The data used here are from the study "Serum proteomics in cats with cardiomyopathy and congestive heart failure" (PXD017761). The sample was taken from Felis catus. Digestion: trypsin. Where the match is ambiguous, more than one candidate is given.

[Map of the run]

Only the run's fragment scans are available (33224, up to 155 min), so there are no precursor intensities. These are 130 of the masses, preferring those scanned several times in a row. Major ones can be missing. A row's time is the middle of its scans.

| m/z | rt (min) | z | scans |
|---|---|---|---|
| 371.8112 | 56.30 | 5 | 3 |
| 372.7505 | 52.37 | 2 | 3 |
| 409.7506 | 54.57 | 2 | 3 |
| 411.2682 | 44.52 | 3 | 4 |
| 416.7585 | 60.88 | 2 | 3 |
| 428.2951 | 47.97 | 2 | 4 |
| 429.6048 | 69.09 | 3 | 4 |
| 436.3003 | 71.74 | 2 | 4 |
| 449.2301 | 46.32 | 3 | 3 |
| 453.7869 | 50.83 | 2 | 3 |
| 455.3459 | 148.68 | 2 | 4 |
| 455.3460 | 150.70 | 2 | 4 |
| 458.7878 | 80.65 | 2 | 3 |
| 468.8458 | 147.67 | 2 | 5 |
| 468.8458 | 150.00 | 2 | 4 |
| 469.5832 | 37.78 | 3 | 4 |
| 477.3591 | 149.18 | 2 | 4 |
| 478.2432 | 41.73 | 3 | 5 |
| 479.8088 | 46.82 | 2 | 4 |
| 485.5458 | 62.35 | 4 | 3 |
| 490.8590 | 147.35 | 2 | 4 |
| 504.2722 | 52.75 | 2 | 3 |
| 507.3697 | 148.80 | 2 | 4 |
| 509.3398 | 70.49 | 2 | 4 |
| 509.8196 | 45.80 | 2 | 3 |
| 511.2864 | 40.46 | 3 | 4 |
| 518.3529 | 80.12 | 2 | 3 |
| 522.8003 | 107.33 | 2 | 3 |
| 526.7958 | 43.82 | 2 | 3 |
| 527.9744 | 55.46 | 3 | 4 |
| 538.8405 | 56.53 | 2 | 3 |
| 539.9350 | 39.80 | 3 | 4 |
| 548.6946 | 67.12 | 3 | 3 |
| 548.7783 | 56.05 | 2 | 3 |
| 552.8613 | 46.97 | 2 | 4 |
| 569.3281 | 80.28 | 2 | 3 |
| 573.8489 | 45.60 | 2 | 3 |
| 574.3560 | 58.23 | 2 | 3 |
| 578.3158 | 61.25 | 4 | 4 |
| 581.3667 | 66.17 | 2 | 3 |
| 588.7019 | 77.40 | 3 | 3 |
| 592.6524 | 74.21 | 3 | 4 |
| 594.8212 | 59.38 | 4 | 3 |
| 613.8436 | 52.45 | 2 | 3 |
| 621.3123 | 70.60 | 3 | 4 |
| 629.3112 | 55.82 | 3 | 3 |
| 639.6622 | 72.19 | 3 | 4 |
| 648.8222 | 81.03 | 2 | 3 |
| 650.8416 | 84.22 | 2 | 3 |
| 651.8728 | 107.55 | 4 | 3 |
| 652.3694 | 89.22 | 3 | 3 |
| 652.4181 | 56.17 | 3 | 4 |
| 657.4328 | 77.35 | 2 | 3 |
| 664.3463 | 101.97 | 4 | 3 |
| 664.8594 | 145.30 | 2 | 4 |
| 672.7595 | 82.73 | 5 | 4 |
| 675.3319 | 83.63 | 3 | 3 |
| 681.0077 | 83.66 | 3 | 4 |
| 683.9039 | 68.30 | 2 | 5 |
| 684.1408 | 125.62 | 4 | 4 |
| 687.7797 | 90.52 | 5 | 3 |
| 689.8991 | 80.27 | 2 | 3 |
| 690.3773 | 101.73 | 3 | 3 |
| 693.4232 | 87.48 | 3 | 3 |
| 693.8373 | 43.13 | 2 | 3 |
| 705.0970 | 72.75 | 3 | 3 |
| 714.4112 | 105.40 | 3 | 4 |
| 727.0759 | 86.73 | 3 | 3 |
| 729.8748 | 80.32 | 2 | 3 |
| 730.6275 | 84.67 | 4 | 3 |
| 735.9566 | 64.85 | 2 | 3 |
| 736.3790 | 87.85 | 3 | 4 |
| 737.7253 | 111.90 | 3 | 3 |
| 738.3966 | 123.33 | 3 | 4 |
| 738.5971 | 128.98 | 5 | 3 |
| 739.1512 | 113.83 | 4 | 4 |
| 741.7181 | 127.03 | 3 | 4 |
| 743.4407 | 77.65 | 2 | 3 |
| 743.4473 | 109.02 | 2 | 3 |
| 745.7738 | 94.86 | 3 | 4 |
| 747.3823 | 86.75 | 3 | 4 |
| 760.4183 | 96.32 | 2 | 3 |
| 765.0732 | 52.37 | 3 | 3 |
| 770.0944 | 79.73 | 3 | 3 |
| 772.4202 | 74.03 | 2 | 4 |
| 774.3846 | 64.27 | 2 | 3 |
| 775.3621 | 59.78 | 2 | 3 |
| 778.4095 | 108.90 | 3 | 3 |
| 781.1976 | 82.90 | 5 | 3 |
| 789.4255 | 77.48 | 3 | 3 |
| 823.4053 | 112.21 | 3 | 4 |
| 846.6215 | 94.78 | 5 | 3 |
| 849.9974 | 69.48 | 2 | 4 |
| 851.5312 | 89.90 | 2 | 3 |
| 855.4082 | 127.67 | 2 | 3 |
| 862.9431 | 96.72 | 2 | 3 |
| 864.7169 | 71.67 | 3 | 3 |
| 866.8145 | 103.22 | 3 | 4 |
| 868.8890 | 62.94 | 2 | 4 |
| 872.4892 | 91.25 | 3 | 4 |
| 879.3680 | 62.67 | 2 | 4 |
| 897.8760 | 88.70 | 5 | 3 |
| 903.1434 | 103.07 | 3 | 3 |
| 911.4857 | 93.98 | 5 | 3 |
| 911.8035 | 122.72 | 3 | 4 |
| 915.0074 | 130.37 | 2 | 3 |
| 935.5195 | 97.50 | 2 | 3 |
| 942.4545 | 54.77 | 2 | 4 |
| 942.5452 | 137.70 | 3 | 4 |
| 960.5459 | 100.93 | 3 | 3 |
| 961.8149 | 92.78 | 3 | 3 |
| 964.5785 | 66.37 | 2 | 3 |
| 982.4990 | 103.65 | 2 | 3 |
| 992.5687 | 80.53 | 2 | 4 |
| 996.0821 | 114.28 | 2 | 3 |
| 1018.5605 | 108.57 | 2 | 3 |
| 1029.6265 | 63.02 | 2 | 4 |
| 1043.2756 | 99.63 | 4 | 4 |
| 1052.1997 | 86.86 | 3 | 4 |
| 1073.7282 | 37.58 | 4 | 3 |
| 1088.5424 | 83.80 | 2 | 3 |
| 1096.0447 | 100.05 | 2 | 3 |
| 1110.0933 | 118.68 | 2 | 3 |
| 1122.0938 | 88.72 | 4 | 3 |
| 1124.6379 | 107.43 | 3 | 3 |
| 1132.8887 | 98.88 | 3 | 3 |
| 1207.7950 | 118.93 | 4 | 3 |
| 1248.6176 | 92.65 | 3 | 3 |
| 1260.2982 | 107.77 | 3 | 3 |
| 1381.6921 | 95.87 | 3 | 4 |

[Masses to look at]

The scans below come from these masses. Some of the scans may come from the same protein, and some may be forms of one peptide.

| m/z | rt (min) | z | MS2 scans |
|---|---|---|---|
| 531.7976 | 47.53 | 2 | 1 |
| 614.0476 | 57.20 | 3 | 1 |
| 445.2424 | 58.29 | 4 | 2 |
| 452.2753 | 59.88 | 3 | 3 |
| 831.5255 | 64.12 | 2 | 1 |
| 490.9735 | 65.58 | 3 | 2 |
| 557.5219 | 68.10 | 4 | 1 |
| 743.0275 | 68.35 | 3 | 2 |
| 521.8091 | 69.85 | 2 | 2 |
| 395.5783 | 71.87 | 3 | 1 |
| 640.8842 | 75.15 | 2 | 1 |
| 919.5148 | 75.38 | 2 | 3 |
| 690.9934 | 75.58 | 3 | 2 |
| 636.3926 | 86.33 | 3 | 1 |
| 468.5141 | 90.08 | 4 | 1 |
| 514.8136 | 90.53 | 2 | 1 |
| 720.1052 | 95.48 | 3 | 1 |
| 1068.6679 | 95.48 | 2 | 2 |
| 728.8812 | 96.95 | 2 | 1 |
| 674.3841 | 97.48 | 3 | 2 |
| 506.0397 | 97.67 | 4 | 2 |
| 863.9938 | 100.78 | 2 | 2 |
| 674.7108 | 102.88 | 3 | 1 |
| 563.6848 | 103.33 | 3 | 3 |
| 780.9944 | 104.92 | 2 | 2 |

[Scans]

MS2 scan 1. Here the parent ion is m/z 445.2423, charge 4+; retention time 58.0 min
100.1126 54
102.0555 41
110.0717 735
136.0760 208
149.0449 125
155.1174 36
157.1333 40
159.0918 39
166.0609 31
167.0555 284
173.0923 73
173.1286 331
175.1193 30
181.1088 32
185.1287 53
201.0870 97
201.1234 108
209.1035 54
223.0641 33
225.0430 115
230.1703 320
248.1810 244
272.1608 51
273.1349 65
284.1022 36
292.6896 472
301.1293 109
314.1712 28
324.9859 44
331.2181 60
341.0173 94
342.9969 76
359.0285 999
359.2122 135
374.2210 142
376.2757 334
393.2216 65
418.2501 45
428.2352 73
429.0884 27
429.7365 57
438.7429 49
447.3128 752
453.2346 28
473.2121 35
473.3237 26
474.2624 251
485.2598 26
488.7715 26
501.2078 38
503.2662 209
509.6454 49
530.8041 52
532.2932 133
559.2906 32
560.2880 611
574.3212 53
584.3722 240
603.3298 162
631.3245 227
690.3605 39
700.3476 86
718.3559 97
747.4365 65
Ion assignments: 102.0555 = imm(E), 110.0717 = imm(H), 136.0760 = imm(Y), 157.1333 = LA-CO internal, 173.0923 = AE-CO internal, 173.1286 = SL-CO internal, 181.1088 = HA-CO internal, 185.1287 = LA internal, 201.0870 = AE internal, 201.1234 = SL internal, 209.1035 = HA internal, 230.1703 = tag ion, 272.1608 = ASL internal, 273.1349 = YH-CO internal, 292.6896 = y3 2+, 301.1293 = YH internal, 314.1712 = LAE internal, 331.2181 = a1, 359.2122 = b1, 374.2210 = y4 2+, 376.2757 = y1, 418.2501 = a2, 428.2352 = b2-H2O, 429.7365 = y5-H2O 2+, 438.7429 = y5 2+, 447.3128 = y2, 474.2624 = y6 2+, 485.2598 = b3-H2O, 501.2078 = AEYH internal, 503.2662 = b3, 530.8041 = y7 2+, 532.2932 = a4, 560.2880 = b4, 574.3212 = y8 2+, 584.3722 = y3, 603.3298 = a5, 631.3245 = b5, 690.3605 = a6, 700.3476 = b6-H2O, 718.3559 = b6, 747.4365 = y4
Assignment: (tmt)-ESGGASLAEYHAK(tmt), probability 0.99
From: Apolipoprotein A-I (APOA1, A0ABI7YH13)

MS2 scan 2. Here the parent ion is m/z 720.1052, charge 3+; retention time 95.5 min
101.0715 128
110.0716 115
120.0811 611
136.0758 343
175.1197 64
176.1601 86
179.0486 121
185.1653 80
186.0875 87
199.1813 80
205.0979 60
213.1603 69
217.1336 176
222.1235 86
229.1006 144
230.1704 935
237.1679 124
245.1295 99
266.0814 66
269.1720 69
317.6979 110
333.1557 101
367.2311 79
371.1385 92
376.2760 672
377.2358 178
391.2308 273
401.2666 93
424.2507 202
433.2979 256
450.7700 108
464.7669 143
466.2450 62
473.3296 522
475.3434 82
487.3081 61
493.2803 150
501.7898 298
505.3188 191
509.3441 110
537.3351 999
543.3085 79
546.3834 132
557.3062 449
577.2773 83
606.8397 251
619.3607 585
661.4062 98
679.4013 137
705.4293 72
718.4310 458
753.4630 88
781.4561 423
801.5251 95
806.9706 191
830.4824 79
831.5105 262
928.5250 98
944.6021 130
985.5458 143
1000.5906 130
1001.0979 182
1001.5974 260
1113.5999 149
Ion assignments: none made
Assignment: unidentified

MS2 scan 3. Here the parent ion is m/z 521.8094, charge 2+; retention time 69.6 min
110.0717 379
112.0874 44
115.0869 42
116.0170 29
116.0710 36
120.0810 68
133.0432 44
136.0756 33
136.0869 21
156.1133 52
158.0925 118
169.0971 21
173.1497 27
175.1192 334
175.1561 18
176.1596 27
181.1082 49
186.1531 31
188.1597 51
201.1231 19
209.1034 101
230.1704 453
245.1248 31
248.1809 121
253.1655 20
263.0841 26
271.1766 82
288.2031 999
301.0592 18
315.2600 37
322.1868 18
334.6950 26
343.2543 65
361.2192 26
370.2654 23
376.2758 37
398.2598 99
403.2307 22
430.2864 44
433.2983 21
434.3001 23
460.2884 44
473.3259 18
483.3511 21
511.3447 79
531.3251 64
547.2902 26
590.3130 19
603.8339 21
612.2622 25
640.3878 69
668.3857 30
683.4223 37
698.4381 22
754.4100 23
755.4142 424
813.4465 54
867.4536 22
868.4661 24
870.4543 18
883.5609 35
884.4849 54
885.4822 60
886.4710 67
Ion assignments: 112.0874 = imm(R-NH3), 158.0925 = y1-NH3, 175.1192 = y1, 230.1704 = tag ion, 271.1766 = y2-NH3, 288.2031 = y2, 370.2654 = a2, 398.2598 = b2, 403.2307 = y3, 483.3511 = a3, 511.3447 = b3, 640.3878 = b4, 755.4142 = b5
Assignment: (tmt)-PALEDLR, probability 0.95
From: Apolipoprotein A-I (APOA1, A0ABI7YH13)

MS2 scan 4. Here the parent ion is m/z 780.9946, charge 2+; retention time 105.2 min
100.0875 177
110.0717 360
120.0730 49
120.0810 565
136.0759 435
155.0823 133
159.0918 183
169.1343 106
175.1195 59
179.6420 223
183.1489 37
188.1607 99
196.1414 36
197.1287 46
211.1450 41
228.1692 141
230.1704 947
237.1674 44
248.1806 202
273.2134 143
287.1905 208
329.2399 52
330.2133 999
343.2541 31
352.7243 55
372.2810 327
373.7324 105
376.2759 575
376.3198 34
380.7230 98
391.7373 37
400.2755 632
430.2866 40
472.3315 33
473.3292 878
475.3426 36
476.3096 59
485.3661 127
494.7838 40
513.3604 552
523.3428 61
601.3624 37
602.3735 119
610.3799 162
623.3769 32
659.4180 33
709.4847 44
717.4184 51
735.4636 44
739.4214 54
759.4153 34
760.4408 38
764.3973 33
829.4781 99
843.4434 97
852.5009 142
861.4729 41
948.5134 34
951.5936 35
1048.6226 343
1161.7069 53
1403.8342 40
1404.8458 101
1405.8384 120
Ion assignments: 120.0810 = imm(F), 230.1704 = tag ion, 287.1905 = b1, 372.2810 = a2, 376.2759 = y1, 400.2755 = b2, 485.3661 = a3, 513.3604 = b3, 523.3428 = y2, 610.3799 = y3, 709.4847 = b5, 739.4214 = y4, 852.5009 = y5, 1048.6226 = y7, 1161.7069 = y8
Assignment: (tmt)-GLLPVLESFK(tmt), probability 0.99
From: Apolipoprotein A-I (APOA1, A0ABI7YH13)

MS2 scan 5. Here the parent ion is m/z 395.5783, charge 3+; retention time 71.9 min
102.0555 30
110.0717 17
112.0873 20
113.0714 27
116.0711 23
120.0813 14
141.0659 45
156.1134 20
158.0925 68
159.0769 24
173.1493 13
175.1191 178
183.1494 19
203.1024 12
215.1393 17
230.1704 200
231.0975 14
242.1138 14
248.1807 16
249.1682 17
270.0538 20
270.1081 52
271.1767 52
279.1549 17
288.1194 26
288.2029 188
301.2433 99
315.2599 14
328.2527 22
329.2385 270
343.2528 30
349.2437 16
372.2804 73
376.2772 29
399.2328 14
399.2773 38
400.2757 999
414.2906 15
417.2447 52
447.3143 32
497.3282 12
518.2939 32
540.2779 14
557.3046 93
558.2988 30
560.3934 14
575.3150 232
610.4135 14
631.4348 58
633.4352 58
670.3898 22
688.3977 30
Ion assignments: 102.0555 = imm(E), 112.0873 = imm(R-NH3), 141.0659 = GT-H2O internal, 158.0925 = y1-NH3, 159.0769 = GT internal, 175.1191 = y1, 203.1024 = TE-CO internal, 230.1704 = tag ion, 231.0975 = TE internal, 270.1081 = GTE-H2O internal, 271.1767 = y2-NH3, 279.1549 = y5-H2O 2+, 288.1194 = GTE internal, 288.2029 = y2, 301.2433 = a1, 329.2385 = b1, 372.2804 = a2, 399.2328 = y3-H2O, 400.2757 = b2, 417.2447 = y3, 497.3282 = b3, 518.2939 = y4, 557.3046 = y5-H2O, 575.3150 = y5, 610.4135 = b4, 670.3898 = y6-H2O, 688.3977 = y6
Assignment: (tmt)-VAPLGTELR, probability 0.99
From: Apolipoprotein A-I (APOA1, A0ABI7YH13)

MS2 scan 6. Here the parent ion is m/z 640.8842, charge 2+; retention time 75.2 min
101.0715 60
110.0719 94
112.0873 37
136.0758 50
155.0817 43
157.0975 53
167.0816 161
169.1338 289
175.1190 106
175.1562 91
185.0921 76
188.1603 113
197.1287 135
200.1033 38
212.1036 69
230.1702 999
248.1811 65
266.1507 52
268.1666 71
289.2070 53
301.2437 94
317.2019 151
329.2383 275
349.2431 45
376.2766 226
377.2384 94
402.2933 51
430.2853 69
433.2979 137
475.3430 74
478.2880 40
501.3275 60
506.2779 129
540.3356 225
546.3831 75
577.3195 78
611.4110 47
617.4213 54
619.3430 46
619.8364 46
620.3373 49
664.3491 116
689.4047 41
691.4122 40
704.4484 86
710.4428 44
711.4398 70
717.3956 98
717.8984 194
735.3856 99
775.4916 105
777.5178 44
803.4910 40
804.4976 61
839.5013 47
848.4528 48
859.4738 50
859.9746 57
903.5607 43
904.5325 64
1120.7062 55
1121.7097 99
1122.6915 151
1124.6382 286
Ion assignments: 230.1702 = tag ion, 349.2431 = a1, 376.2766 = y1, 377.2384 = b1, 433.2979 = y2, 478.2880 = a2, 506.2779 = b2, 546.3831 = y3, 577.3195 = b3, 617.4213 = y4, 664.3491 = b4, 704.4484 = y5, 735.3856 = b5, 775.4916 = y6, 904.5325 = y7
Assignment: (tmt)-FEASALGK(tmt), probability 0.99
From: Apolipoprotein A-I (APOA1, A0ABI7YH13)

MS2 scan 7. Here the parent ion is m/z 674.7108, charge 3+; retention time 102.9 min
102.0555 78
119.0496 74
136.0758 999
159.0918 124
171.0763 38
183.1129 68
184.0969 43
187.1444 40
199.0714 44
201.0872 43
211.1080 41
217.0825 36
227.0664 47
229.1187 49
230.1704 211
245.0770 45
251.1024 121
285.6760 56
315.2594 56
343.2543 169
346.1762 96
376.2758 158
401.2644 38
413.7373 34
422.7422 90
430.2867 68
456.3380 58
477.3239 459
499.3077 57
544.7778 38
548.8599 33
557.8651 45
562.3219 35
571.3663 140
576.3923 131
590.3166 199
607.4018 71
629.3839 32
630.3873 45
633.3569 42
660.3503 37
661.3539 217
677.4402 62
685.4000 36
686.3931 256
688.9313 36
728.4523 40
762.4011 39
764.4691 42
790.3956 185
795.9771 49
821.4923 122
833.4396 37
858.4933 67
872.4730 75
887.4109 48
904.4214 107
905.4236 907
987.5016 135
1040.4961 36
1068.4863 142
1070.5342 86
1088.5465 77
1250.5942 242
Ion assignments: 159.0918 = imm(W), 230.1704 = tag ion, 315.2594 = a1, 343.2543 = b1, 376.2758 = y1, 456.3380 = b2, 477.3239 = y2, 571.3663 = b3, 576.3923 = y3, 660.3503 = y10-NH3 2+, 677.4402 = y4, 686.3931 = b4, 764.4691 = y5, 821.4923 = y6, 872.4730 = b5, 987.5016 = b6, 1070.5342 = b7-H2O, 1088.5465 = b7
Assignment: (tmt)-LLDN(deam)WDTLGSTVTK(tmt), probability 0.99
From: Apolipoprotein A-I (APOA1, A0ABI7YH13)

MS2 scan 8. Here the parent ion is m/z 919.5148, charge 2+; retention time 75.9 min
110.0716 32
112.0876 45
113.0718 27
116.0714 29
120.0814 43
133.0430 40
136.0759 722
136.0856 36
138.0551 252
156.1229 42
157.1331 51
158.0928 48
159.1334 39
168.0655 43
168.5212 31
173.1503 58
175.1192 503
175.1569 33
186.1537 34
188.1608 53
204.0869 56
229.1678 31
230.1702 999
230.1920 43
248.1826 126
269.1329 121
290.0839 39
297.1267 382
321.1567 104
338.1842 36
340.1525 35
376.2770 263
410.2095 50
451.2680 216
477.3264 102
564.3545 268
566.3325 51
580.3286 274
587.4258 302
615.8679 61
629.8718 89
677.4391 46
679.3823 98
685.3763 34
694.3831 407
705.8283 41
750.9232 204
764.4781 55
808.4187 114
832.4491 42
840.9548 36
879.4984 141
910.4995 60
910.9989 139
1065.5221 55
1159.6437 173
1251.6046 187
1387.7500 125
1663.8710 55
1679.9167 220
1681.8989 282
Ion assignments: 112.0876 = imm(R-NH3), 136.0759 = imm(Y), 158.0928 = y1-NH3, 175.1192 = y1, 230.1702 = tag ion, 321.1567 = y2-NH3, 338.1842 = y2, 451.2680 = y3, 580.3286 = b5 2+, 587.4258 = b1, 629.8718 = b6 2+, 679.3823 = y5, 685.3763 = b7-H2O 2+, 694.3831 = b7 2+, 750.9232 = b8 2+, 808.4187 = y6, 832.4491 = b9 2+, 910.4995 = p-H2O 2+, 910.9989 = p-NH3 2+, 1065.5221 = y8, 1159.6437 = b5, 1251.6046 = y9, 1387.7500 = b7
Assignment: (tmt)-K(tmt)WQEEVELYR, probability 0.99
From: Apolipoprotein A-I (APOA1, A0ABI7YH13)

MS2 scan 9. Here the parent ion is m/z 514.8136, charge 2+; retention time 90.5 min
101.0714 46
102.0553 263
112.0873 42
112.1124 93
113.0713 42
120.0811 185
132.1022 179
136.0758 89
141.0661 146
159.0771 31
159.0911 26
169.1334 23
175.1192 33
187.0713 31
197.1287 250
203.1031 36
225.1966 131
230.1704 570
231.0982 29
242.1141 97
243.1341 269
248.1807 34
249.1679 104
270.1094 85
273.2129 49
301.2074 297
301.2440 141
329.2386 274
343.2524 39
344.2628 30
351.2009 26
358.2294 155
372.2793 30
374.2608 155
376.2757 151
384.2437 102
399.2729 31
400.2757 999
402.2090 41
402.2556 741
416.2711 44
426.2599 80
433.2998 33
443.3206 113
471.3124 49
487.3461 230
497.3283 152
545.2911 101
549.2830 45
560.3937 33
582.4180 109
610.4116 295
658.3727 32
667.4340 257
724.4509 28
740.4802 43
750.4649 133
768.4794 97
Compared with scan 5, the neutral mass is about 156.10 Da lighter. Recurring here: that scan's b1, b2, b3 and b4. Moved by the same mass: scan 5's y2 to 132.1022 (y1 here).
Ion assignments: 102.0553 = imm(E), 132.1022 = y1, 230.1704 = tag ion, 243.1341 = y2-H2O, 301.2440 = a1, 329.2386 = b1, 372.2793 = a2, 400.2757 = b2, 497.3283 = b3, 582.4180 = a4, 610.4116 = b4, 667.4340 = b5, 750.4649 = b6-H2O, 768.4794 = b6
Assignment: (tmt)-VAPLGTEL, probability 0.99
From: Apolipoprotein A-I (APOA1, A0ABI7YH13)

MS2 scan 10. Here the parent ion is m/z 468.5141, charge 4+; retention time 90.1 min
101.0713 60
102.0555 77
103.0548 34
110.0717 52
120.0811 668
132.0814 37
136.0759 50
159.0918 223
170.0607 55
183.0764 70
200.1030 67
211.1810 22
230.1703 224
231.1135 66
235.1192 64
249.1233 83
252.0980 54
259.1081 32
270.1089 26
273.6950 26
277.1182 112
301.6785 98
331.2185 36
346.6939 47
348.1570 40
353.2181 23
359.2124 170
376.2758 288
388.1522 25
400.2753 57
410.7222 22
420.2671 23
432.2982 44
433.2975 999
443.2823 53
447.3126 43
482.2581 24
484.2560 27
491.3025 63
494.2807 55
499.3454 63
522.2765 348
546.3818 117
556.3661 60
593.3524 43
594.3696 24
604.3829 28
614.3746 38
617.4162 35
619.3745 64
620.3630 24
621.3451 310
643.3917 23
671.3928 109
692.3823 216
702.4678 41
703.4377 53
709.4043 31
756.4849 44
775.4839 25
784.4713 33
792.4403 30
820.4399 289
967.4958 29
Relative to scan 6, this peptide measures about 590.27 Da heavier. Recurring here: that scan's y1, y2, y3, y4 and y6.
Ion assignments: 101.0713 = imm(Q), 102.0555 = imm(E), 120.0811 = imm(F), 136.0759 = imm(Y), 200.1030 = AQ internal, 230.1703 = tag ion, 249.1233 = FE-CO internal, 259.1081 = FE-H2O internal, 273.6950 = y3 2+, 277.1182 = FE internal, 331.2185 = a1, 348.1570 = FEA internal, 359.2124 = b1, 376.2758 = y1, 433.2975 = y2, 494.2807 = a2, 522.2765 = b2, 546.3818 = y3, 593.3524 = a3, 617.4162 = y4, 621.3451 = b3, 692.3823 = b4, 775.4839 = y6, 792.4403 = a5, 820.4399 = b5
Assignment: (tmt)-EYVAQFEASALGK(tmt), probability 0.99
From: Apolipoprotein A-I (APOA1, A0ABI7YH13)

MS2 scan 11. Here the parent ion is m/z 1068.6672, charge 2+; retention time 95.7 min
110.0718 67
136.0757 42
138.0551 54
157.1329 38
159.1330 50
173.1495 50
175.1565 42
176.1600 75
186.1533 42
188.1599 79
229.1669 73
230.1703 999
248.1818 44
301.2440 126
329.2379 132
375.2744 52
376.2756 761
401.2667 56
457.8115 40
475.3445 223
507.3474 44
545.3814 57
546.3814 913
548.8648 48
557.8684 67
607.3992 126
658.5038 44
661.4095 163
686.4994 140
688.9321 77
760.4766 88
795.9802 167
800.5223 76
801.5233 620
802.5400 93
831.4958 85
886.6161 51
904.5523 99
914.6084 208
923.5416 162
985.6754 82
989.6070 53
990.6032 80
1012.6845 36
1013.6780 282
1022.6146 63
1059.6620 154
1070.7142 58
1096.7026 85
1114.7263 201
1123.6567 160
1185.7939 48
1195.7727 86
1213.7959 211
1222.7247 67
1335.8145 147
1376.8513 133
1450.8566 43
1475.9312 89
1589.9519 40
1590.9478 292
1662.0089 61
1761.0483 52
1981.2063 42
Ion assignments: 136.0757 = imm(Y), 230.1703 = tag ion, 301.2440 = a1, 329.2379 = b1, 376.2756 = y1, 475.3445 = y2, 546.3814 = y3, 548.8648 = b6-H2O 2+, 557.8684 = b6 2+, 607.3992 = b7 2+, 658.5038 = a2, 661.4095 = y4, 686.4994 = b2, 688.9321 = b8 2+, 760.4766 = y5, 795.9802 = b10 2+, 801.5233 = b3, 831.4958 = b11 2+, 886.6161 = a4, 904.5523 = y12 2+, 914.6084 = b4, 923.5416 = y6, 985.6754 = a5, 1013.6780 = b5, 1022.6146 = y7, 1059.6620 = p-H2O 2+, 1114.7263 = b6, 1123.6567 = y8, 1185.7939 = a7, 1195.7727 = b7-H2O, 1213.7959 = b7, 1222.7247 = y9, 1335.8145 = y10, 1376.8513 = b8, 1475.9312 = b9, 1590.9478 = b10, 1761.0483 = b12
Assignment: (tmt)-VK(tmt)DLVTVYVDAVK(tmt), probability 0.99
From: Apolipoprotein A-I (APOA1, A0ABI7YH13)

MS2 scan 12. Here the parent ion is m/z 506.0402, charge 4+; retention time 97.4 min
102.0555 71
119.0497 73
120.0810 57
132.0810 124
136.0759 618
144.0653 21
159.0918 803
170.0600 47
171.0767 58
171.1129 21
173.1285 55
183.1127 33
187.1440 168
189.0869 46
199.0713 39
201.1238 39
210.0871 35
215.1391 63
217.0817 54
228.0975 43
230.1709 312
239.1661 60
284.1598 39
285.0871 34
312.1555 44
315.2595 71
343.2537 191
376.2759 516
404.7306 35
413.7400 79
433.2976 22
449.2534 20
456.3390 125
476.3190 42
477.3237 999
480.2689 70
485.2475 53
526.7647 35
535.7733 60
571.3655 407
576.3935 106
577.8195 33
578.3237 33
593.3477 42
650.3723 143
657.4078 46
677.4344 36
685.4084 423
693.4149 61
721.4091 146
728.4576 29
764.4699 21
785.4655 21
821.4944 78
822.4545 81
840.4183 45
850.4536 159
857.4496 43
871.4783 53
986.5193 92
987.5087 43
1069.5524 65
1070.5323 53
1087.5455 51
Compared with scan 7, this peptide measures about 0.98 Da lighter. Recurring here: scan 7's b2, b3, y1, y2, y3, y4, y5 and y6. Shifted by that mass: that scan's b4 to 685.4084, b5 to 871.4783, b6 to 986.5193.
Ion assignments: 159.0918 = imm(W), 171.0767 = ST-H2O internal, 171.1129 = LG internal, 173.1285 = TV-CO internal, 183.1127 = TV-H2O internal, 187.1440 = TL-CO internal, 189.0869 = ST internal, 199.0713 = DT-H2O internal, 201.1238 = TV internal, 215.1391 = TL internal, 217.0817 = DT internal, 230.1709 = tag ion, 239.1661 = y2 2+, 315.2595 = a1, 343.2537 = b1, 376.2759 = y1, 456.3390 = b2, 477.3237 = y2, 571.3655 = b3, 576.3935 = y3, 677.4344 = y4, 685.4084 = b4, 764.4699 = y5, 821.4944 = y6, 871.4783 = b5, 986.5193 = b6, 1069.5524 = b7-H2O, 1070.5323 = b7-NH3
Assignment: (tmt)-LLDNWDTLGSTVTK(tmt), probability 0.99
From: Apolipoprotein A-I (APOA1, A0ABI7YH13)

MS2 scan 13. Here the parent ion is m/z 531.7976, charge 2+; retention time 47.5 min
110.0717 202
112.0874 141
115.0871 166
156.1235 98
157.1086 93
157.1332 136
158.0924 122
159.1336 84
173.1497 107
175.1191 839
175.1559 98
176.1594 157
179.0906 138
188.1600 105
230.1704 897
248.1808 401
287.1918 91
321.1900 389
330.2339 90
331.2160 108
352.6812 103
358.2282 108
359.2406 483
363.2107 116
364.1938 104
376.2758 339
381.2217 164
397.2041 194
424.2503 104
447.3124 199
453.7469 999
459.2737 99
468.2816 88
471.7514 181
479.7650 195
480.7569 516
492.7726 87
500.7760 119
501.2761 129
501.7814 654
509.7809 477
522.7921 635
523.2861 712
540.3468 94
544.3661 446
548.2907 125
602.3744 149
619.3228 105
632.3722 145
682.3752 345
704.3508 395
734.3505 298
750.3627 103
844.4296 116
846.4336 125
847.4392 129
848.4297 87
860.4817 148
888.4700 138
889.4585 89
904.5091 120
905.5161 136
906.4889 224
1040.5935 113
Ion assignments: 110.0717 = imm(H), 112.0874 = imm(R-NH3), 157.1086 = y1-H2O, 158.0924 = y1-NH3, 175.1191 = y1, 230.1704 = tag ion, 331.2160 = b1, 352.6812 = b4 2+, 359.2406 = y3, 468.2816 = b2, 522.7921 = p-H2O 2+, 523.2861 = p-NH3 2+, 704.3508 = b4, 860.4817 = a6, 888.4700 = b6
Assignment: (tmt)-THVDALR plus a sodium ion in place of a proton (+21.982 Da), site not determined, probability 0.90
From: Apolipoprotein A-I (APOA1, A0ABI7YH13)

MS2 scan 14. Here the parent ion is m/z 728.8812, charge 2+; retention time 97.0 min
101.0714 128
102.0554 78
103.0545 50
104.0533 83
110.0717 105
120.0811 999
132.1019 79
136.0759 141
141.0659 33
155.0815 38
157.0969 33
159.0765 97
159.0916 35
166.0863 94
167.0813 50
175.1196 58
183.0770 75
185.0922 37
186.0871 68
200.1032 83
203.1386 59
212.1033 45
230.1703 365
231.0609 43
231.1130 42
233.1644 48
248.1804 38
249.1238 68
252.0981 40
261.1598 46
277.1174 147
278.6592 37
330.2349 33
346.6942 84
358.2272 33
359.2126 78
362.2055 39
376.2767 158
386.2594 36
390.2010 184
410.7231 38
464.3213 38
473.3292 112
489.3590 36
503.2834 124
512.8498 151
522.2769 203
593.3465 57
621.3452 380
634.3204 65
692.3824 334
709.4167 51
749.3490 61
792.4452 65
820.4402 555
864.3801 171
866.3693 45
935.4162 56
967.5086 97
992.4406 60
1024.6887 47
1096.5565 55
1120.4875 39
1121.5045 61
Relative to scan 10, this peptide measures about 414.28 Da lighter. Shared peaks include that scan's b1, b2, b3, b4 and b5. Moved by the same mass: that scan's y3 to 132.1019 (y1 here), y4 to 203.1386 (y2 here).
Ion assignments: 101.0714 = imm(Q), 102.0554 = imm(E), 120.0811 = imm(F), 132.1019 = y1, 136.0759 = imm(Y), 141.0659 = AS-H2O internal, 159.0765 = AS internal, 200.1032 = AQ internal, 203.1386 = y2, 230.1703 = tag ion, 249.1238 = FE-CO internal, 277.1174 = FE internal, 359.2126 = b1, 522.2769 = b2, 593.3465 = a3, 621.3452 = b3, 692.3824 = b4, 792.4452 = a5, 820.4402 = b5, 967.5086 = b6, 1096.5565 = b7
Assignment: (tmt)-EYVAQFEASAL, probability 0.99
From: Apolipoprotein A-I (APOA1, A0ABI7YH13)

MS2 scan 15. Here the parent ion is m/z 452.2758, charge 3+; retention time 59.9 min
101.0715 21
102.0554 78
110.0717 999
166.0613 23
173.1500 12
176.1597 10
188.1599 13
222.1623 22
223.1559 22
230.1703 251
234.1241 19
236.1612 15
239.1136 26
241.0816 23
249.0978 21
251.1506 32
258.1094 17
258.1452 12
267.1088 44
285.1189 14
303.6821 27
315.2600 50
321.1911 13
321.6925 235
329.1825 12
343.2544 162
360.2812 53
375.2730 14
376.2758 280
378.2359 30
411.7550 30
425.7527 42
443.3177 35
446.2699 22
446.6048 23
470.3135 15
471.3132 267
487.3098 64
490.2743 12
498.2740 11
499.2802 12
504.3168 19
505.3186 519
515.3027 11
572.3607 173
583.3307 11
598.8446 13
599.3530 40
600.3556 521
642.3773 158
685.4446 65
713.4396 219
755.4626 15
Ion assignments: 101.0715 = imm(Q), 102.0554 = imm(E), 110.0717 = imm(H), 223.1559 = LH-CO internal, 230.1703 = tag ion, 239.1136 = HE-CO internal, 249.0978 = HE-H2O internal, 251.1506 = LH internal, 258.1094 = QE internal, 267.1088 = HE internal, 315.2600 = a1, 321.6925 = y3 2+, 343.2544 = b1, 376.2758 = y1, 378.2359 = y4 2+, 425.7527 = b5 2+, 443.3177 = a2, 446.2699 = p-H2O 3+, 446.6048 = p-H2O 3+ 13C, 471.3132 = b2, 487.3098 = y2-H2O, 490.2743 = b6 2+, 498.2740 = y6-NH3 2+, 505.3186 = y2, 572.3607 = a3, 583.3307 = b3-NH3, 600.3556 = b3, 642.3773 = y3, 685.4446 = a4, 713.4396 = b4, 755.4626 = y4
Assignment: (tmt)-LQELHEK(tmt), probability 0.99
From: Apolipoprotein A-I (APOA1, A0ABI7YH13)

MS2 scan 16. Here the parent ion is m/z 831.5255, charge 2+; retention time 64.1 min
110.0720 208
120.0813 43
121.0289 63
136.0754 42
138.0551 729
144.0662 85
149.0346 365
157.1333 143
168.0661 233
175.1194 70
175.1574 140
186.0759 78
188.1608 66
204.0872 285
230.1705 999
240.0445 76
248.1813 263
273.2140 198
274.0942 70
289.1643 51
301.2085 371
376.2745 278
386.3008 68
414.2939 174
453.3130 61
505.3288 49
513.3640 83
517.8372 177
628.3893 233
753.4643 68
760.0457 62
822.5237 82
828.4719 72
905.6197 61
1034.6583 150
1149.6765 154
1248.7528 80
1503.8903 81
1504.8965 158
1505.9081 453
Ion assignments: 230.1705 = tag ion, 273.2140 = a1, 301.2085 = b1, 376.2745 = y1, 386.3008 = a2, 414.2939 = b2, 453.3130 = y4 2+, 513.3640 = b3, 517.8372 = y5 2+, 628.3893 = b4, 822.5237 = p-H2O 2+, 828.4719 = b6, 905.6197 = y4, 1034.6583 = y5, 1149.6765 = y6, 1248.7528 = y7
Assignment: (tmt)-AIVDEATK(tmt)K(tmt), probability 0.99
From: Apolipoprotein A-I (APOA1, A0ABI7YH13)

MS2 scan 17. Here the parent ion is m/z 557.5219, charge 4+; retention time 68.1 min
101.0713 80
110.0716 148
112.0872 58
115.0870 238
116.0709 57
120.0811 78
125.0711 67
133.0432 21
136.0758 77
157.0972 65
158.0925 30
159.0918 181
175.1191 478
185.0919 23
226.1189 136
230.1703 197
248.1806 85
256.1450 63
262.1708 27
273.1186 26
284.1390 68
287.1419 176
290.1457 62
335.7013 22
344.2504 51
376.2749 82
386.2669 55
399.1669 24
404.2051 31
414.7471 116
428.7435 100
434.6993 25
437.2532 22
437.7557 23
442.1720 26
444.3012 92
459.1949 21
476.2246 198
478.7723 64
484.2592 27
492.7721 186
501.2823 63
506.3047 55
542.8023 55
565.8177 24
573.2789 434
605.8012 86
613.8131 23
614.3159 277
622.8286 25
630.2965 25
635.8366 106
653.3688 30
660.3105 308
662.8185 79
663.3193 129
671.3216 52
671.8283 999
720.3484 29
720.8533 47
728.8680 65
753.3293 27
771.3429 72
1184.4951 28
Ion assignments: 101.0713 = imm(Q), 110.0716 = imm(H), 112.0872 = imm(R-NH3), 120.0811 = imm(F), 157.0972 = SP-CO internal, 158.0925 = y1-NH3, 159.0918 = imm(W), 175.1191 = y1, 185.0919 = SP internal, 226.1189 = PQ internal, 230.1703 = tag ion, 256.1450 = PW-CO internal, 262.1708 = b2 2+, 273.1186 = y2-NH3, 284.1390 = PW internal, 287.1419 = y4 2+, 290.1457 = y2, 335.7013 = b3 2+, 386.2669 = b1, 399.1669 = PWD internal, 428.7435 = b4 2+, 434.6993 = y7-NH3 2+, 459.1949 = y3-NH3, 476.2246 = y3, 484.2592 = b5-NH3 2+, 492.7721 = b5 2+, 506.3047 = b2-NH3, 573.2789 = y4, 605.8012 = b7-NH3 2+, 614.3159 = b7 2+, 653.3688 = b3-NH3, 660.3105 = y5, 662.8185 = b8-H2O 2+, 663.3193 = b8-NH3 2+, 671.8283 = b8 2+, 720.3484 = b9 2+, 720.8533 = b9 2+ 13C, 771.3429 = y6-NH3
Assignment: (tmt)-RHFWQQDDPQSPWDR, probability 0.99
From: Apolipoprotein A-I (APOA1, A0ABI7YH13)

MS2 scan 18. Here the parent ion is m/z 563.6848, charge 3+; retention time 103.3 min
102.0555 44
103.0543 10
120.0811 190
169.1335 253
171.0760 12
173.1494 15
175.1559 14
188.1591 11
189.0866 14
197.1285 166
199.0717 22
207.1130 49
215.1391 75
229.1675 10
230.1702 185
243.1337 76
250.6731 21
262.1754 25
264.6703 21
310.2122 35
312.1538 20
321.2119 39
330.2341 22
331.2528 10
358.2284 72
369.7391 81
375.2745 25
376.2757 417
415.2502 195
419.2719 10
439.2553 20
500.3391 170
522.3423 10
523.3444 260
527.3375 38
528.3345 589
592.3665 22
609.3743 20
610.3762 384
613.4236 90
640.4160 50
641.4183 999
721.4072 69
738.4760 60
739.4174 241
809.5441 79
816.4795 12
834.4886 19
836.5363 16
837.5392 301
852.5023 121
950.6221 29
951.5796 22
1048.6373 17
Compared with scan 4, the neutral mass is about 128.06 Da heavier. Shared peaks include scan 4's y1, y2, y3, y4 and y5. Moved by the same mass: that scan's b1 to 415.2502 (b2 here), b2 to 528.3345 (b3 here), b3 to 641.4183 (b4 here), b5 to 837.5392 (b6 here).
Ion assignments: 102.0555 = imm(E), 120.0811 = imm(F), 169.1335 = PV-CO internal, 197.1285 = PV internal, 215.1391 = LE-CO internal, 230.1702 = tag ion, 243.1337 = LE internal, 262.1754 = y2 2+, 310.2122 = LPV internal, 330.2341 = a1, 358.2284 = b1, 376.2757 = y1, 415.2502 = b2, 439.2553 = PVLE internal, 500.3391 = a3, 523.3444 = y2, 528.3345 = b3, 592.3665 = y3-H2O, 610.3762 = y3, 613.4236 = a4, 641.4183 = b4, 721.4072 = y4-H2O, 738.4760 = b5, 739.4174 = y4, 809.5441 = a6, 834.4886 = y5-H2O, 837.5392 = b6, 852.5023 = y5, 950.6221 = b7, 951.5796 = y6
Assignment: (tmt)-QGLLPVLESFK(tmt), probability 0.99
From: Apolipoprotein A-I (APOA1, A0ABI7YH13)

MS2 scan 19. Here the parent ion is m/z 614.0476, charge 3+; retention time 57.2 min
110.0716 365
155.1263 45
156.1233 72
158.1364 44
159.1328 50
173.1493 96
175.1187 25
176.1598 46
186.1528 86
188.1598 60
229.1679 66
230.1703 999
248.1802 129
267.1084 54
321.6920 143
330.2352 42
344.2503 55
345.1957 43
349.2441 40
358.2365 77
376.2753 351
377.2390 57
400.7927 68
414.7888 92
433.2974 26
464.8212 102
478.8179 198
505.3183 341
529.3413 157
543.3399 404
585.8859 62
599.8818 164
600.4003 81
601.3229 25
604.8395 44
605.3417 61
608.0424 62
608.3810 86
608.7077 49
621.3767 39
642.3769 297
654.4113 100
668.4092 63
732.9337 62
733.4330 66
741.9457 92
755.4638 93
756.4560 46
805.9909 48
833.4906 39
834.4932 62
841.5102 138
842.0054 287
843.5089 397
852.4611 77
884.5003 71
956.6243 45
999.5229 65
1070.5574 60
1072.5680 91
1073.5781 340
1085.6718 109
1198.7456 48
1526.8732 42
Against scan 15, the neutral mass is about 485.32 Da heavier. Shared peaks include that scan's y1, y2, y3, y3 2+ and y4. Moved by the same mass, divided by the ion's charge: scan 15's b2 to 956.6243 (b4 here), b3 to 1085.6718 (b5 here), b4 to 1198.7456 (b6 here), b5 2+ to 668.4092 (b7 2+ here), b6 2+ to 732.9337 (b8 2+ here).
Ion assignments: 110.0716 = imm(H), 230.1703 = tag ion, 267.1084 = HE internal, 321.6920 = y3 2+, 330.2352 = a1, 349.2441 = b2-H2O 2+, 376.2753 = y1, 414.7888 = b3 2+, 478.8179 = b4 2+, 505.3183 = y2, 543.3399 = b5 2+, 599.8818 = b6 2+, 608.0424 = p-H2O 3+, 608.3810 = p-H2O 3+ 13C, 642.3769 = y3, 668.4092 = b7 2+, 732.9337 = b8 2+, 733.4330 = b8 2+ 13C, 755.4638 = y4, 884.5003 = y5, 956.6243 = b4, 1085.6718 = b5, 1198.7456 = b6
Assignment: (tmt)-QK(tmt)LQELHEK(tmt), probability 0.99
From: Apolipoprotein A-I (APOA1, A0ABI7YH13)

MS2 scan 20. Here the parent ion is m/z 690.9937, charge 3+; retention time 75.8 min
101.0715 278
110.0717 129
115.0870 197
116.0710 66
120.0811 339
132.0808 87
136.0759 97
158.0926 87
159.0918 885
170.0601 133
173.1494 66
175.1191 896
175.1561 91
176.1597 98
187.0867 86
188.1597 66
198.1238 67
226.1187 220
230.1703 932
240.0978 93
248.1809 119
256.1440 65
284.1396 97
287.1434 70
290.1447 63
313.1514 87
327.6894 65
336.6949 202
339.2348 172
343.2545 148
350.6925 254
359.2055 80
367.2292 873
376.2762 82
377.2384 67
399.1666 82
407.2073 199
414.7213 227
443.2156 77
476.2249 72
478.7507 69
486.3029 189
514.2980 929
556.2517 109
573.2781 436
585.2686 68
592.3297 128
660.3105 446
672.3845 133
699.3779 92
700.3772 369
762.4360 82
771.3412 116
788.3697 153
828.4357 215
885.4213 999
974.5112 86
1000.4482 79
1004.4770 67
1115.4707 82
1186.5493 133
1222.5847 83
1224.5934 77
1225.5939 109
Relative to scan 17, this peptide measures about 156.10 Da lighter. Recurring here: that scan's y1, y2, y3, y4, y4 2+ and y5. Moved by the same mass, divided by the ion's charge: that scan's b4 2+ to 350.6925 (b3 2+ here), b5 2+ to 414.7213 (b4 2+ here).
Ion assignments: 101.0715 = imm(Q), 110.0717 = imm(H), 120.0811 = imm(F), 158.0926 = y1-NH3, 159.0918 = imm(W), 175.1191 = y1, 198.1238 = PQ-CO internal, 226.1187 = PQ internal, 230.1703 = tag ion, 256.1440 = PW-CO internal, 284.1396 = PW internal, 287.1434 = y4 2+, 290.1447 = y2, 313.1514 = PQS internal, 339.2348 = a1, 350.6925 = b3 2+, 367.2292 = b1, 399.1666 = PWD internal, 414.7213 = b4 2+, 443.2156 = y7 2+, 476.2249 = y3, 478.7507 = b5 2+, 486.3029 = a2, 514.2980 = b2, 556.2517 = y4-NH3, 573.2781 = y4, 585.2686 = b7-NH3 2+, 660.3105 = y5, 672.3845 = a3, 700.3772 = b3, 771.3412 = y6-NH3, 788.3697 = y6, 828.4357 = b4, 885.4213 = y7, 1000.4482 = y8, 1115.4707 = y9, 1186.5493 = b7
Assignment: (tmt)-HFWQQDDPQSPWDR, probability 0.99
From: Apolipoprotein A-I (APOA1, A0ABI7YH13)

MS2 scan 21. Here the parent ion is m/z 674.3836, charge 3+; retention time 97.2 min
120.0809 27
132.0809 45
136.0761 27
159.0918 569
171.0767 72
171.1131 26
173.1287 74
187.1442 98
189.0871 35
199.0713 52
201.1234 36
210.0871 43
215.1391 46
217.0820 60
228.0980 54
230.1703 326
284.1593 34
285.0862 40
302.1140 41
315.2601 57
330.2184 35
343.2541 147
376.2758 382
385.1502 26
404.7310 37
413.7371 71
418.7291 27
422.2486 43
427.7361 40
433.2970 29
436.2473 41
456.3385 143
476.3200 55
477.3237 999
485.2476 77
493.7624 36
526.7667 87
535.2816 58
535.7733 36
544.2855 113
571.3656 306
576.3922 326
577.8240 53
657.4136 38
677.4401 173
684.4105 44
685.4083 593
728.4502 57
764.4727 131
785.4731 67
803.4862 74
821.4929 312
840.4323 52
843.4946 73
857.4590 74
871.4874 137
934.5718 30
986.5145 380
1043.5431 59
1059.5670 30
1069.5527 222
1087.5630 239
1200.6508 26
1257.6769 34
Same neutral mass as scan 12, in a different charge state and at about the same time. The peaks in common include scan 12's b5, b6, y1, y2, y3, y4, y5 and y6.
Ion assignments: 159.0918 = imm(W), 171.0767 = ST-H2O internal, 171.1131 = LG internal, 173.1287 = TV-CO internal, 187.1442 = TL-CO internal, 189.0871 = ST internal, 199.0713 = DT-H2O internal, 201.1234 = TV internal, 215.1391 = TL internal, 217.0820 = DT internal, 230.1703 = tag ion, 302.1140 = WD internal, 315.2601 = a1, 330.2184 = y4-H2O 2+, 343.2541 = b1, 376.2758 = y1, 456.3385 = b2, 477.3237 = y2, 571.3656 = b3, 576.3922 = y3, 657.4136 = a4, 677.4401 = y4, 685.4083 = b4, 764.4727 = y5, 803.4862 = y6-H2O, 821.4929 = y6, 843.4946 = a5, 871.4874 = b5, 934.5718 = y7, 986.5145 = b6, 1059.5670 = a7, 1069.5527 = b7-H2O, 1087.5630 = b7, 1200.6508 = b8, 1257.6769 = b9
Assignment: (tmt)-LLDNWDTLGSTVTK(tmt), probability 0.99
From: Apolipoprotein A-I (APOA1, A0ABI7YH13)

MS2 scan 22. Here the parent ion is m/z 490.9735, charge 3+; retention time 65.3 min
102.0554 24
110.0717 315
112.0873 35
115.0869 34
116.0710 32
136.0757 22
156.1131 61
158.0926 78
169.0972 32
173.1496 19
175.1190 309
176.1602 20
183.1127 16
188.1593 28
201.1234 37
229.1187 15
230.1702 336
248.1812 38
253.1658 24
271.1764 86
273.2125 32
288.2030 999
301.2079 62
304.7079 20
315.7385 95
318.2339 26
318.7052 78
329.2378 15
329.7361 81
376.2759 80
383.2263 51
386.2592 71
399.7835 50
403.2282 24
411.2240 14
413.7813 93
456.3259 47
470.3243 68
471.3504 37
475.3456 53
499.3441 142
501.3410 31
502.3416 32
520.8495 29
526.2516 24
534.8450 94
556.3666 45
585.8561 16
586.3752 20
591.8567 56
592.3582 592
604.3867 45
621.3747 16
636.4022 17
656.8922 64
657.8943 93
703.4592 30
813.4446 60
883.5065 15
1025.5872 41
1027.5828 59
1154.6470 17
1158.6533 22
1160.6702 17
Relative to scan 3, this peptide measures about 428.29 Da heavier. The peaks in common include that scan's y1, y2 and y3.
Ion assignments: 102.0554 = imm(E), 112.0873 = imm(R-NH3), 158.0926 = y1-NH3, 169.0972 = PA internal, 175.1190 = y1, 201.1234 = DL-CO internal, 229.1187 = DL internal, 230.1702 = tag ion, 271.1764 = y2-NH3, 273.2125 = a1, 288.2030 = y2, 301.2079 = b1, 329.7361 = b2 2+, 403.2282 = y3, 411.2240 = PALE internal, 413.7813 = b4 2+, 470.3243 = b5 2+, 526.2516 = PALED internal, 534.8450 = b6 2+, 585.8561 = y8 2+, 592.3582 = b7 2+, 813.4446 = y7
Assignment: (tmt)-AK(tmt)PALEDLR, probability 0.99
From: Apolipoprotein A-I (APOA1, A0ABI7YH13)

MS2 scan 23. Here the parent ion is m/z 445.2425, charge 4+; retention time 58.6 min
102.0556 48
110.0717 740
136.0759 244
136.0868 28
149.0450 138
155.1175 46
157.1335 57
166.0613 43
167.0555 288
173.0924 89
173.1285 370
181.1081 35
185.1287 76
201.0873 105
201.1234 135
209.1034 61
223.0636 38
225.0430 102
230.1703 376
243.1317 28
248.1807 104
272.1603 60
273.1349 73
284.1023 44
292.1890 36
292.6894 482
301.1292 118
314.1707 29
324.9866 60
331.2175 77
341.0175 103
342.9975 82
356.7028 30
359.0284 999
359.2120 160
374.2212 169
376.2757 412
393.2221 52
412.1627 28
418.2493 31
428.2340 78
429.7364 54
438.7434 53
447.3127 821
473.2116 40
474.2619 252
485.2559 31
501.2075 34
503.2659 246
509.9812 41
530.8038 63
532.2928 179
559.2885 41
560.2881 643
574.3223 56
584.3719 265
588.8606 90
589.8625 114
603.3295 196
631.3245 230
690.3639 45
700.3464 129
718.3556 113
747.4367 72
The same precursor as scan 1. Recurring here: scan 1's y3, y3 2+, y4, y4 2+, y5 2+, y6 2+, y7 2+ and y8 2+.
Ion assignments: 102.0556 = imm(E), 110.0717 = imm(H), 136.0759 = imm(Y), 157.1335 = LA-CO internal, 173.0924 = AE-CO internal, 173.1285 = SL-CO internal, 181.1081 = HA-CO internal, 185.1287 = LA internal, 201.0873 = AE internal, 201.1234 = SL internal, 209.1034 = HA internal, 230.1703 = tag ion, 272.1603 = ASL internal, 273.1349 = YH-CO internal, 292.6894 = y3 2+, 301.1292 = YH internal, 314.1707 = LAE internal, 331.2175 = a1, 359.2120 = b1, 374.2212 = y4 2+, 376.2757 = y1, 418.2493 = a2, 428.2340 = b2-H2O, 429.7364 = y5-H2O 2+, 438.7434 = y5 2+, 447.3127 = y2, 474.2619 = y6 2+, 485.2559 = b3-H2O, 501.2075 = AEYH internal, 503.2659 = b3, 530.8038 = y7 2+, 532.2928 = a4, 560.2881 = b4, 574.3223 = y8 2+, 584.3719 = y3, 603.3295 = a5, 631.3245 = b5, 690.3639 = a6, 700.3464 = b6-H2O, 718.3556 = b6, 747.4367 = y4
Assignment: (tmt)-ESGGASLAEYHAK(tmt), probability 0.99
From: Apolipoprotein A-I (APOA1, A0ABI7YH13)

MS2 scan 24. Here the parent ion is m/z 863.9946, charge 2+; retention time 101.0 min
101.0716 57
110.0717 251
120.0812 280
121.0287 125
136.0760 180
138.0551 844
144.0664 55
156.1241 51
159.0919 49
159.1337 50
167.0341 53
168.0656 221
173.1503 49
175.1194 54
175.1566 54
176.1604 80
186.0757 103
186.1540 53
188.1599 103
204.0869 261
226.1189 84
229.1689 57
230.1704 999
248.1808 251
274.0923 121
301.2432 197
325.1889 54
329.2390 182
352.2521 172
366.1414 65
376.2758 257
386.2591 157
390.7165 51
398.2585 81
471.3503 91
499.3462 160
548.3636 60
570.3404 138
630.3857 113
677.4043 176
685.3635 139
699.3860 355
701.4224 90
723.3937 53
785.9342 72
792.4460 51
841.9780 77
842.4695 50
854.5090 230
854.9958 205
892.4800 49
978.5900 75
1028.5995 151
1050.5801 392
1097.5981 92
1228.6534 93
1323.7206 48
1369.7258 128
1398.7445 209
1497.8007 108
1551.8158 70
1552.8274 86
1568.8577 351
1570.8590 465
Ion assignments: 230.1704 = tag ion, 301.2432 = a1, 329.2390 = b1, 376.2758 = y1, 386.2591 = b2, 471.3503 = a3, 499.3462 = b3, 548.3636 = y3, 630.3857 = b4, 677.4043 = y4, 701.4224 = b5, 854.9958 = p-H2O 2+, 1050.5801 = b8, 1097.5981 = y8, 1228.6534 = y9, 1323.7206 = y10-H2O, 1398.7445 = y11
Assignment: (tmt)-VGLMAIVDEATK(tmt) with a sodium ion in place of a proton (+21.982 Da) (unlocalised), probability 0.90
From: Apolipoprotein A-I (APOA1, A0ABI7YH13)

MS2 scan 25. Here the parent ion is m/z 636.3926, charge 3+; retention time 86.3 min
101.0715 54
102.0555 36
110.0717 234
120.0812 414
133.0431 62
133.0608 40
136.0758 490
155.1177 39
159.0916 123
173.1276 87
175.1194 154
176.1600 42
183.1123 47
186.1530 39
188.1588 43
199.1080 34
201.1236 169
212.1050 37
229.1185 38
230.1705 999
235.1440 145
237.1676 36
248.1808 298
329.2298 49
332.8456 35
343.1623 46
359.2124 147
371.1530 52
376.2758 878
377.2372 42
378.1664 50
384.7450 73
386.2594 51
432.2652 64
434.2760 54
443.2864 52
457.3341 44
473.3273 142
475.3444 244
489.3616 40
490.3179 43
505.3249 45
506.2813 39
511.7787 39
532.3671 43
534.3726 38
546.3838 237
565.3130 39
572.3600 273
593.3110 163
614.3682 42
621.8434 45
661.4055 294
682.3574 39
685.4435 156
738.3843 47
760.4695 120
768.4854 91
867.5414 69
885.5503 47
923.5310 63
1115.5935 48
Compared with scan 11, this peptide measures about 229.16 Da lighter. Shared peaks include scan 11's y1, y2, y3, y4, y5 and y6. Moved by the same mass, divided by the ion's charge: that scan's b2 to 457.3341, b3 to 572.3600, b4 to 685.4435, b6 to 885.5503, b6 2+ to 443.2864.
Ion assignments: 136.0758 = imm(Y), 230.1705 = tag ion, 376.2758 = y1, 378.1664 = YVD internal, 434.2760 = b6-H2O 2+, 443.2864 = b6 2+, 457.3341 = b2, 475.3444 = y2, 546.3838 = y3, 572.3600 = b3, 661.4055 = y4, 685.4435 = b4, 760.4695 = y5, 867.5414 = b6-H2O, 885.5503 = b6, 923.5310 = y6
Assignment: VK(tmt)DLVTVYVDAVK(tmt), probability 0.99
From: Apolipoprotein A-I (APOA1, A0ABI7YH13)

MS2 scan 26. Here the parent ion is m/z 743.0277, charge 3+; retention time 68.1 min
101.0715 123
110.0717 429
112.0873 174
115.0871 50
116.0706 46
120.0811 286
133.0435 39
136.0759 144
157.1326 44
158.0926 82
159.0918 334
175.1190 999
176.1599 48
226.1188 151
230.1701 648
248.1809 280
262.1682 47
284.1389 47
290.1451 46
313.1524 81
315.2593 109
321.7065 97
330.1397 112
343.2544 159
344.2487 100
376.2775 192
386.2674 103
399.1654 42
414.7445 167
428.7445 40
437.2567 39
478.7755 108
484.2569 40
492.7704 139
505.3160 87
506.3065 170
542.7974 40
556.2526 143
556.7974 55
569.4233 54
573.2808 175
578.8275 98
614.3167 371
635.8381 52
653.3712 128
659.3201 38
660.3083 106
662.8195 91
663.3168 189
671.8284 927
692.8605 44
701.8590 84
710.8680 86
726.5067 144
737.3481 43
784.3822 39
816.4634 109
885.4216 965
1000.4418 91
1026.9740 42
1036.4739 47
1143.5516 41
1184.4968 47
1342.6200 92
The same neutral mass as scan 17, in a different charge state and at about the same time. The peaks in common include scan 17's b4 2+, b5 2+, b7 2+, b8 2+, y1, y2, y4 and y5.
Ion assignments: 101.0715 = imm(Q), 110.0717 = imm(H), 112.0873 = imm(R-NH3), 120.0811 = imm(F), 158.0926 = y1-NH3, 159.0918 = imm(W), 175.1190 = y1, 226.1188 = PQ internal, 230.1701 = tag ion, 262.1682 = b2 2+, 284.1389 = PW internal, 290.1451 = y2, 313.1524 = PQS internal, 386.2674 = b1, 399.1654 = PWD internal, 428.7445 = b4 2+, 484.2569 = b5-NH3 2+, 492.7704 = b5 2+, 505.3160 = b2-H2O, 506.3065 = b2-NH3, 556.2526 = y4-NH3, 556.7974 = b6 2+, 573.2808 = y4, 614.3167 = b7 2+, 653.3712 = b3-NH3, 660.3083 = y5, 662.8195 = b8-H2O 2+, 663.3168 = b8-NH3 2+, 671.8284 = b8 2+, 737.3481 = p-NH3 3+, 784.3822 = b10 2+, 885.4216 = y7, 1000.4418 = y8, 1026.9740 = b14 2+
Assignment: (tmt)-RHFWQQDDPQSPWDR, probability 0.99
From: Apolipoprotein A-I (APOA1, A0ABI7YH13)

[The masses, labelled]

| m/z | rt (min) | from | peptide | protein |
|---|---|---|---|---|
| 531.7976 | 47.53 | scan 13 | (tmt)-THVDALR + a sodium ion in place of a proton (+21.982 Da) (site open) | APOA1 |
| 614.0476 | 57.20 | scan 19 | (tmt)-QK(tmt)LQELHEK(tmt) | APOA1 |
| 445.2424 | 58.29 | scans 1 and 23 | (tmt)-ESGGASLAEYHAK(tmt) | APOA1 |
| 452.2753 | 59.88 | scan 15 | (tmt)-LQELHEK(tmt) | APOA1 |
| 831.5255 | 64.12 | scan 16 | (tmt)-AIVDEATK(tmt)K(tmt) | APOA1 |
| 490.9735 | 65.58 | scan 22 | (tmt)-AK(tmt)PALEDLR | APOA1 |
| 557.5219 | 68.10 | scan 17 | (tmt)-RHFWQQDDPQSPWDR | APOA1 |
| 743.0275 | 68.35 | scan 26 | (tmt)-RHFWQQDDPQSPWDR | APOA1 |
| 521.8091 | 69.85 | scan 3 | (tmt)-PALEDLR | APOA1 |
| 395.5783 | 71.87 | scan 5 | (tmt)-VAPLGTELR | APOA1 |
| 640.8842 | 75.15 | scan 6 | (tmt)-FEASALGK(tmt) | APOA1 |
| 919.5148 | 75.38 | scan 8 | (tmt)-K(tmt)WQEEVELYR | APOA1 |
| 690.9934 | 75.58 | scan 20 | (tmt)-HFWQQDDPQSPWDR | APOA1 |
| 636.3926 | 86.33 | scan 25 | VK(tmt)DLVTVYVDAVK(tmt) | APOA1 |
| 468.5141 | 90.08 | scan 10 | (tmt)-EYVAQFEASALGK(tmt) | APOA1 |
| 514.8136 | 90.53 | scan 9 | (tmt)-VAPLGTEL | APOA1 |
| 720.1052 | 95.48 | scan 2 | unassigned | - |
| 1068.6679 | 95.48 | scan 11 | (tmt)-VK(tmt)DLVTVYVDAVK(tmt) | APOA1 |
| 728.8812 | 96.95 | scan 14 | (tmt)-EYVAQFEASAL | APOA1 |
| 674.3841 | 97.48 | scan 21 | (tmt)-LLDNWDTLGSTVTK(tmt) | APOA1 |
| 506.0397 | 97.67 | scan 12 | (tmt)-LLDNWDTLGSTVTK(tmt) | APOA1 |
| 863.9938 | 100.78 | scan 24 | (tmt)-VGLMAIVDEATK(tmt) + a sodium ion in place of a proton (+21.982 Da) (site open) | APOA1 |
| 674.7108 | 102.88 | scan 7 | (tmt)-LLDN(deam)WDTLGSTVTK(tmt) | APOA1 |
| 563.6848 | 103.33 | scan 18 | (tmt)-QGLLPVLESFK(tmt) | APOA1 |
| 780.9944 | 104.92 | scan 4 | (tmt)-GLLPVLESFK(tmt) | APOA1 |

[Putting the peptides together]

- Scans 1, 3, 4, 5, 6, 7, 8, 9, 10, 11, 12, 13, 14, 15, 16, 17, 18, 19, 20, 21, 22, 23, 24, 25 and 26: 20 peptides of Apolipoprotein A-I (APOA1, A0ABI7YH13). These scans cover residues 69-96, 101-113, 119-132, 180-189, 192-200, 205-213, 227-233, 256-268 and 280-312 of its 316 residues.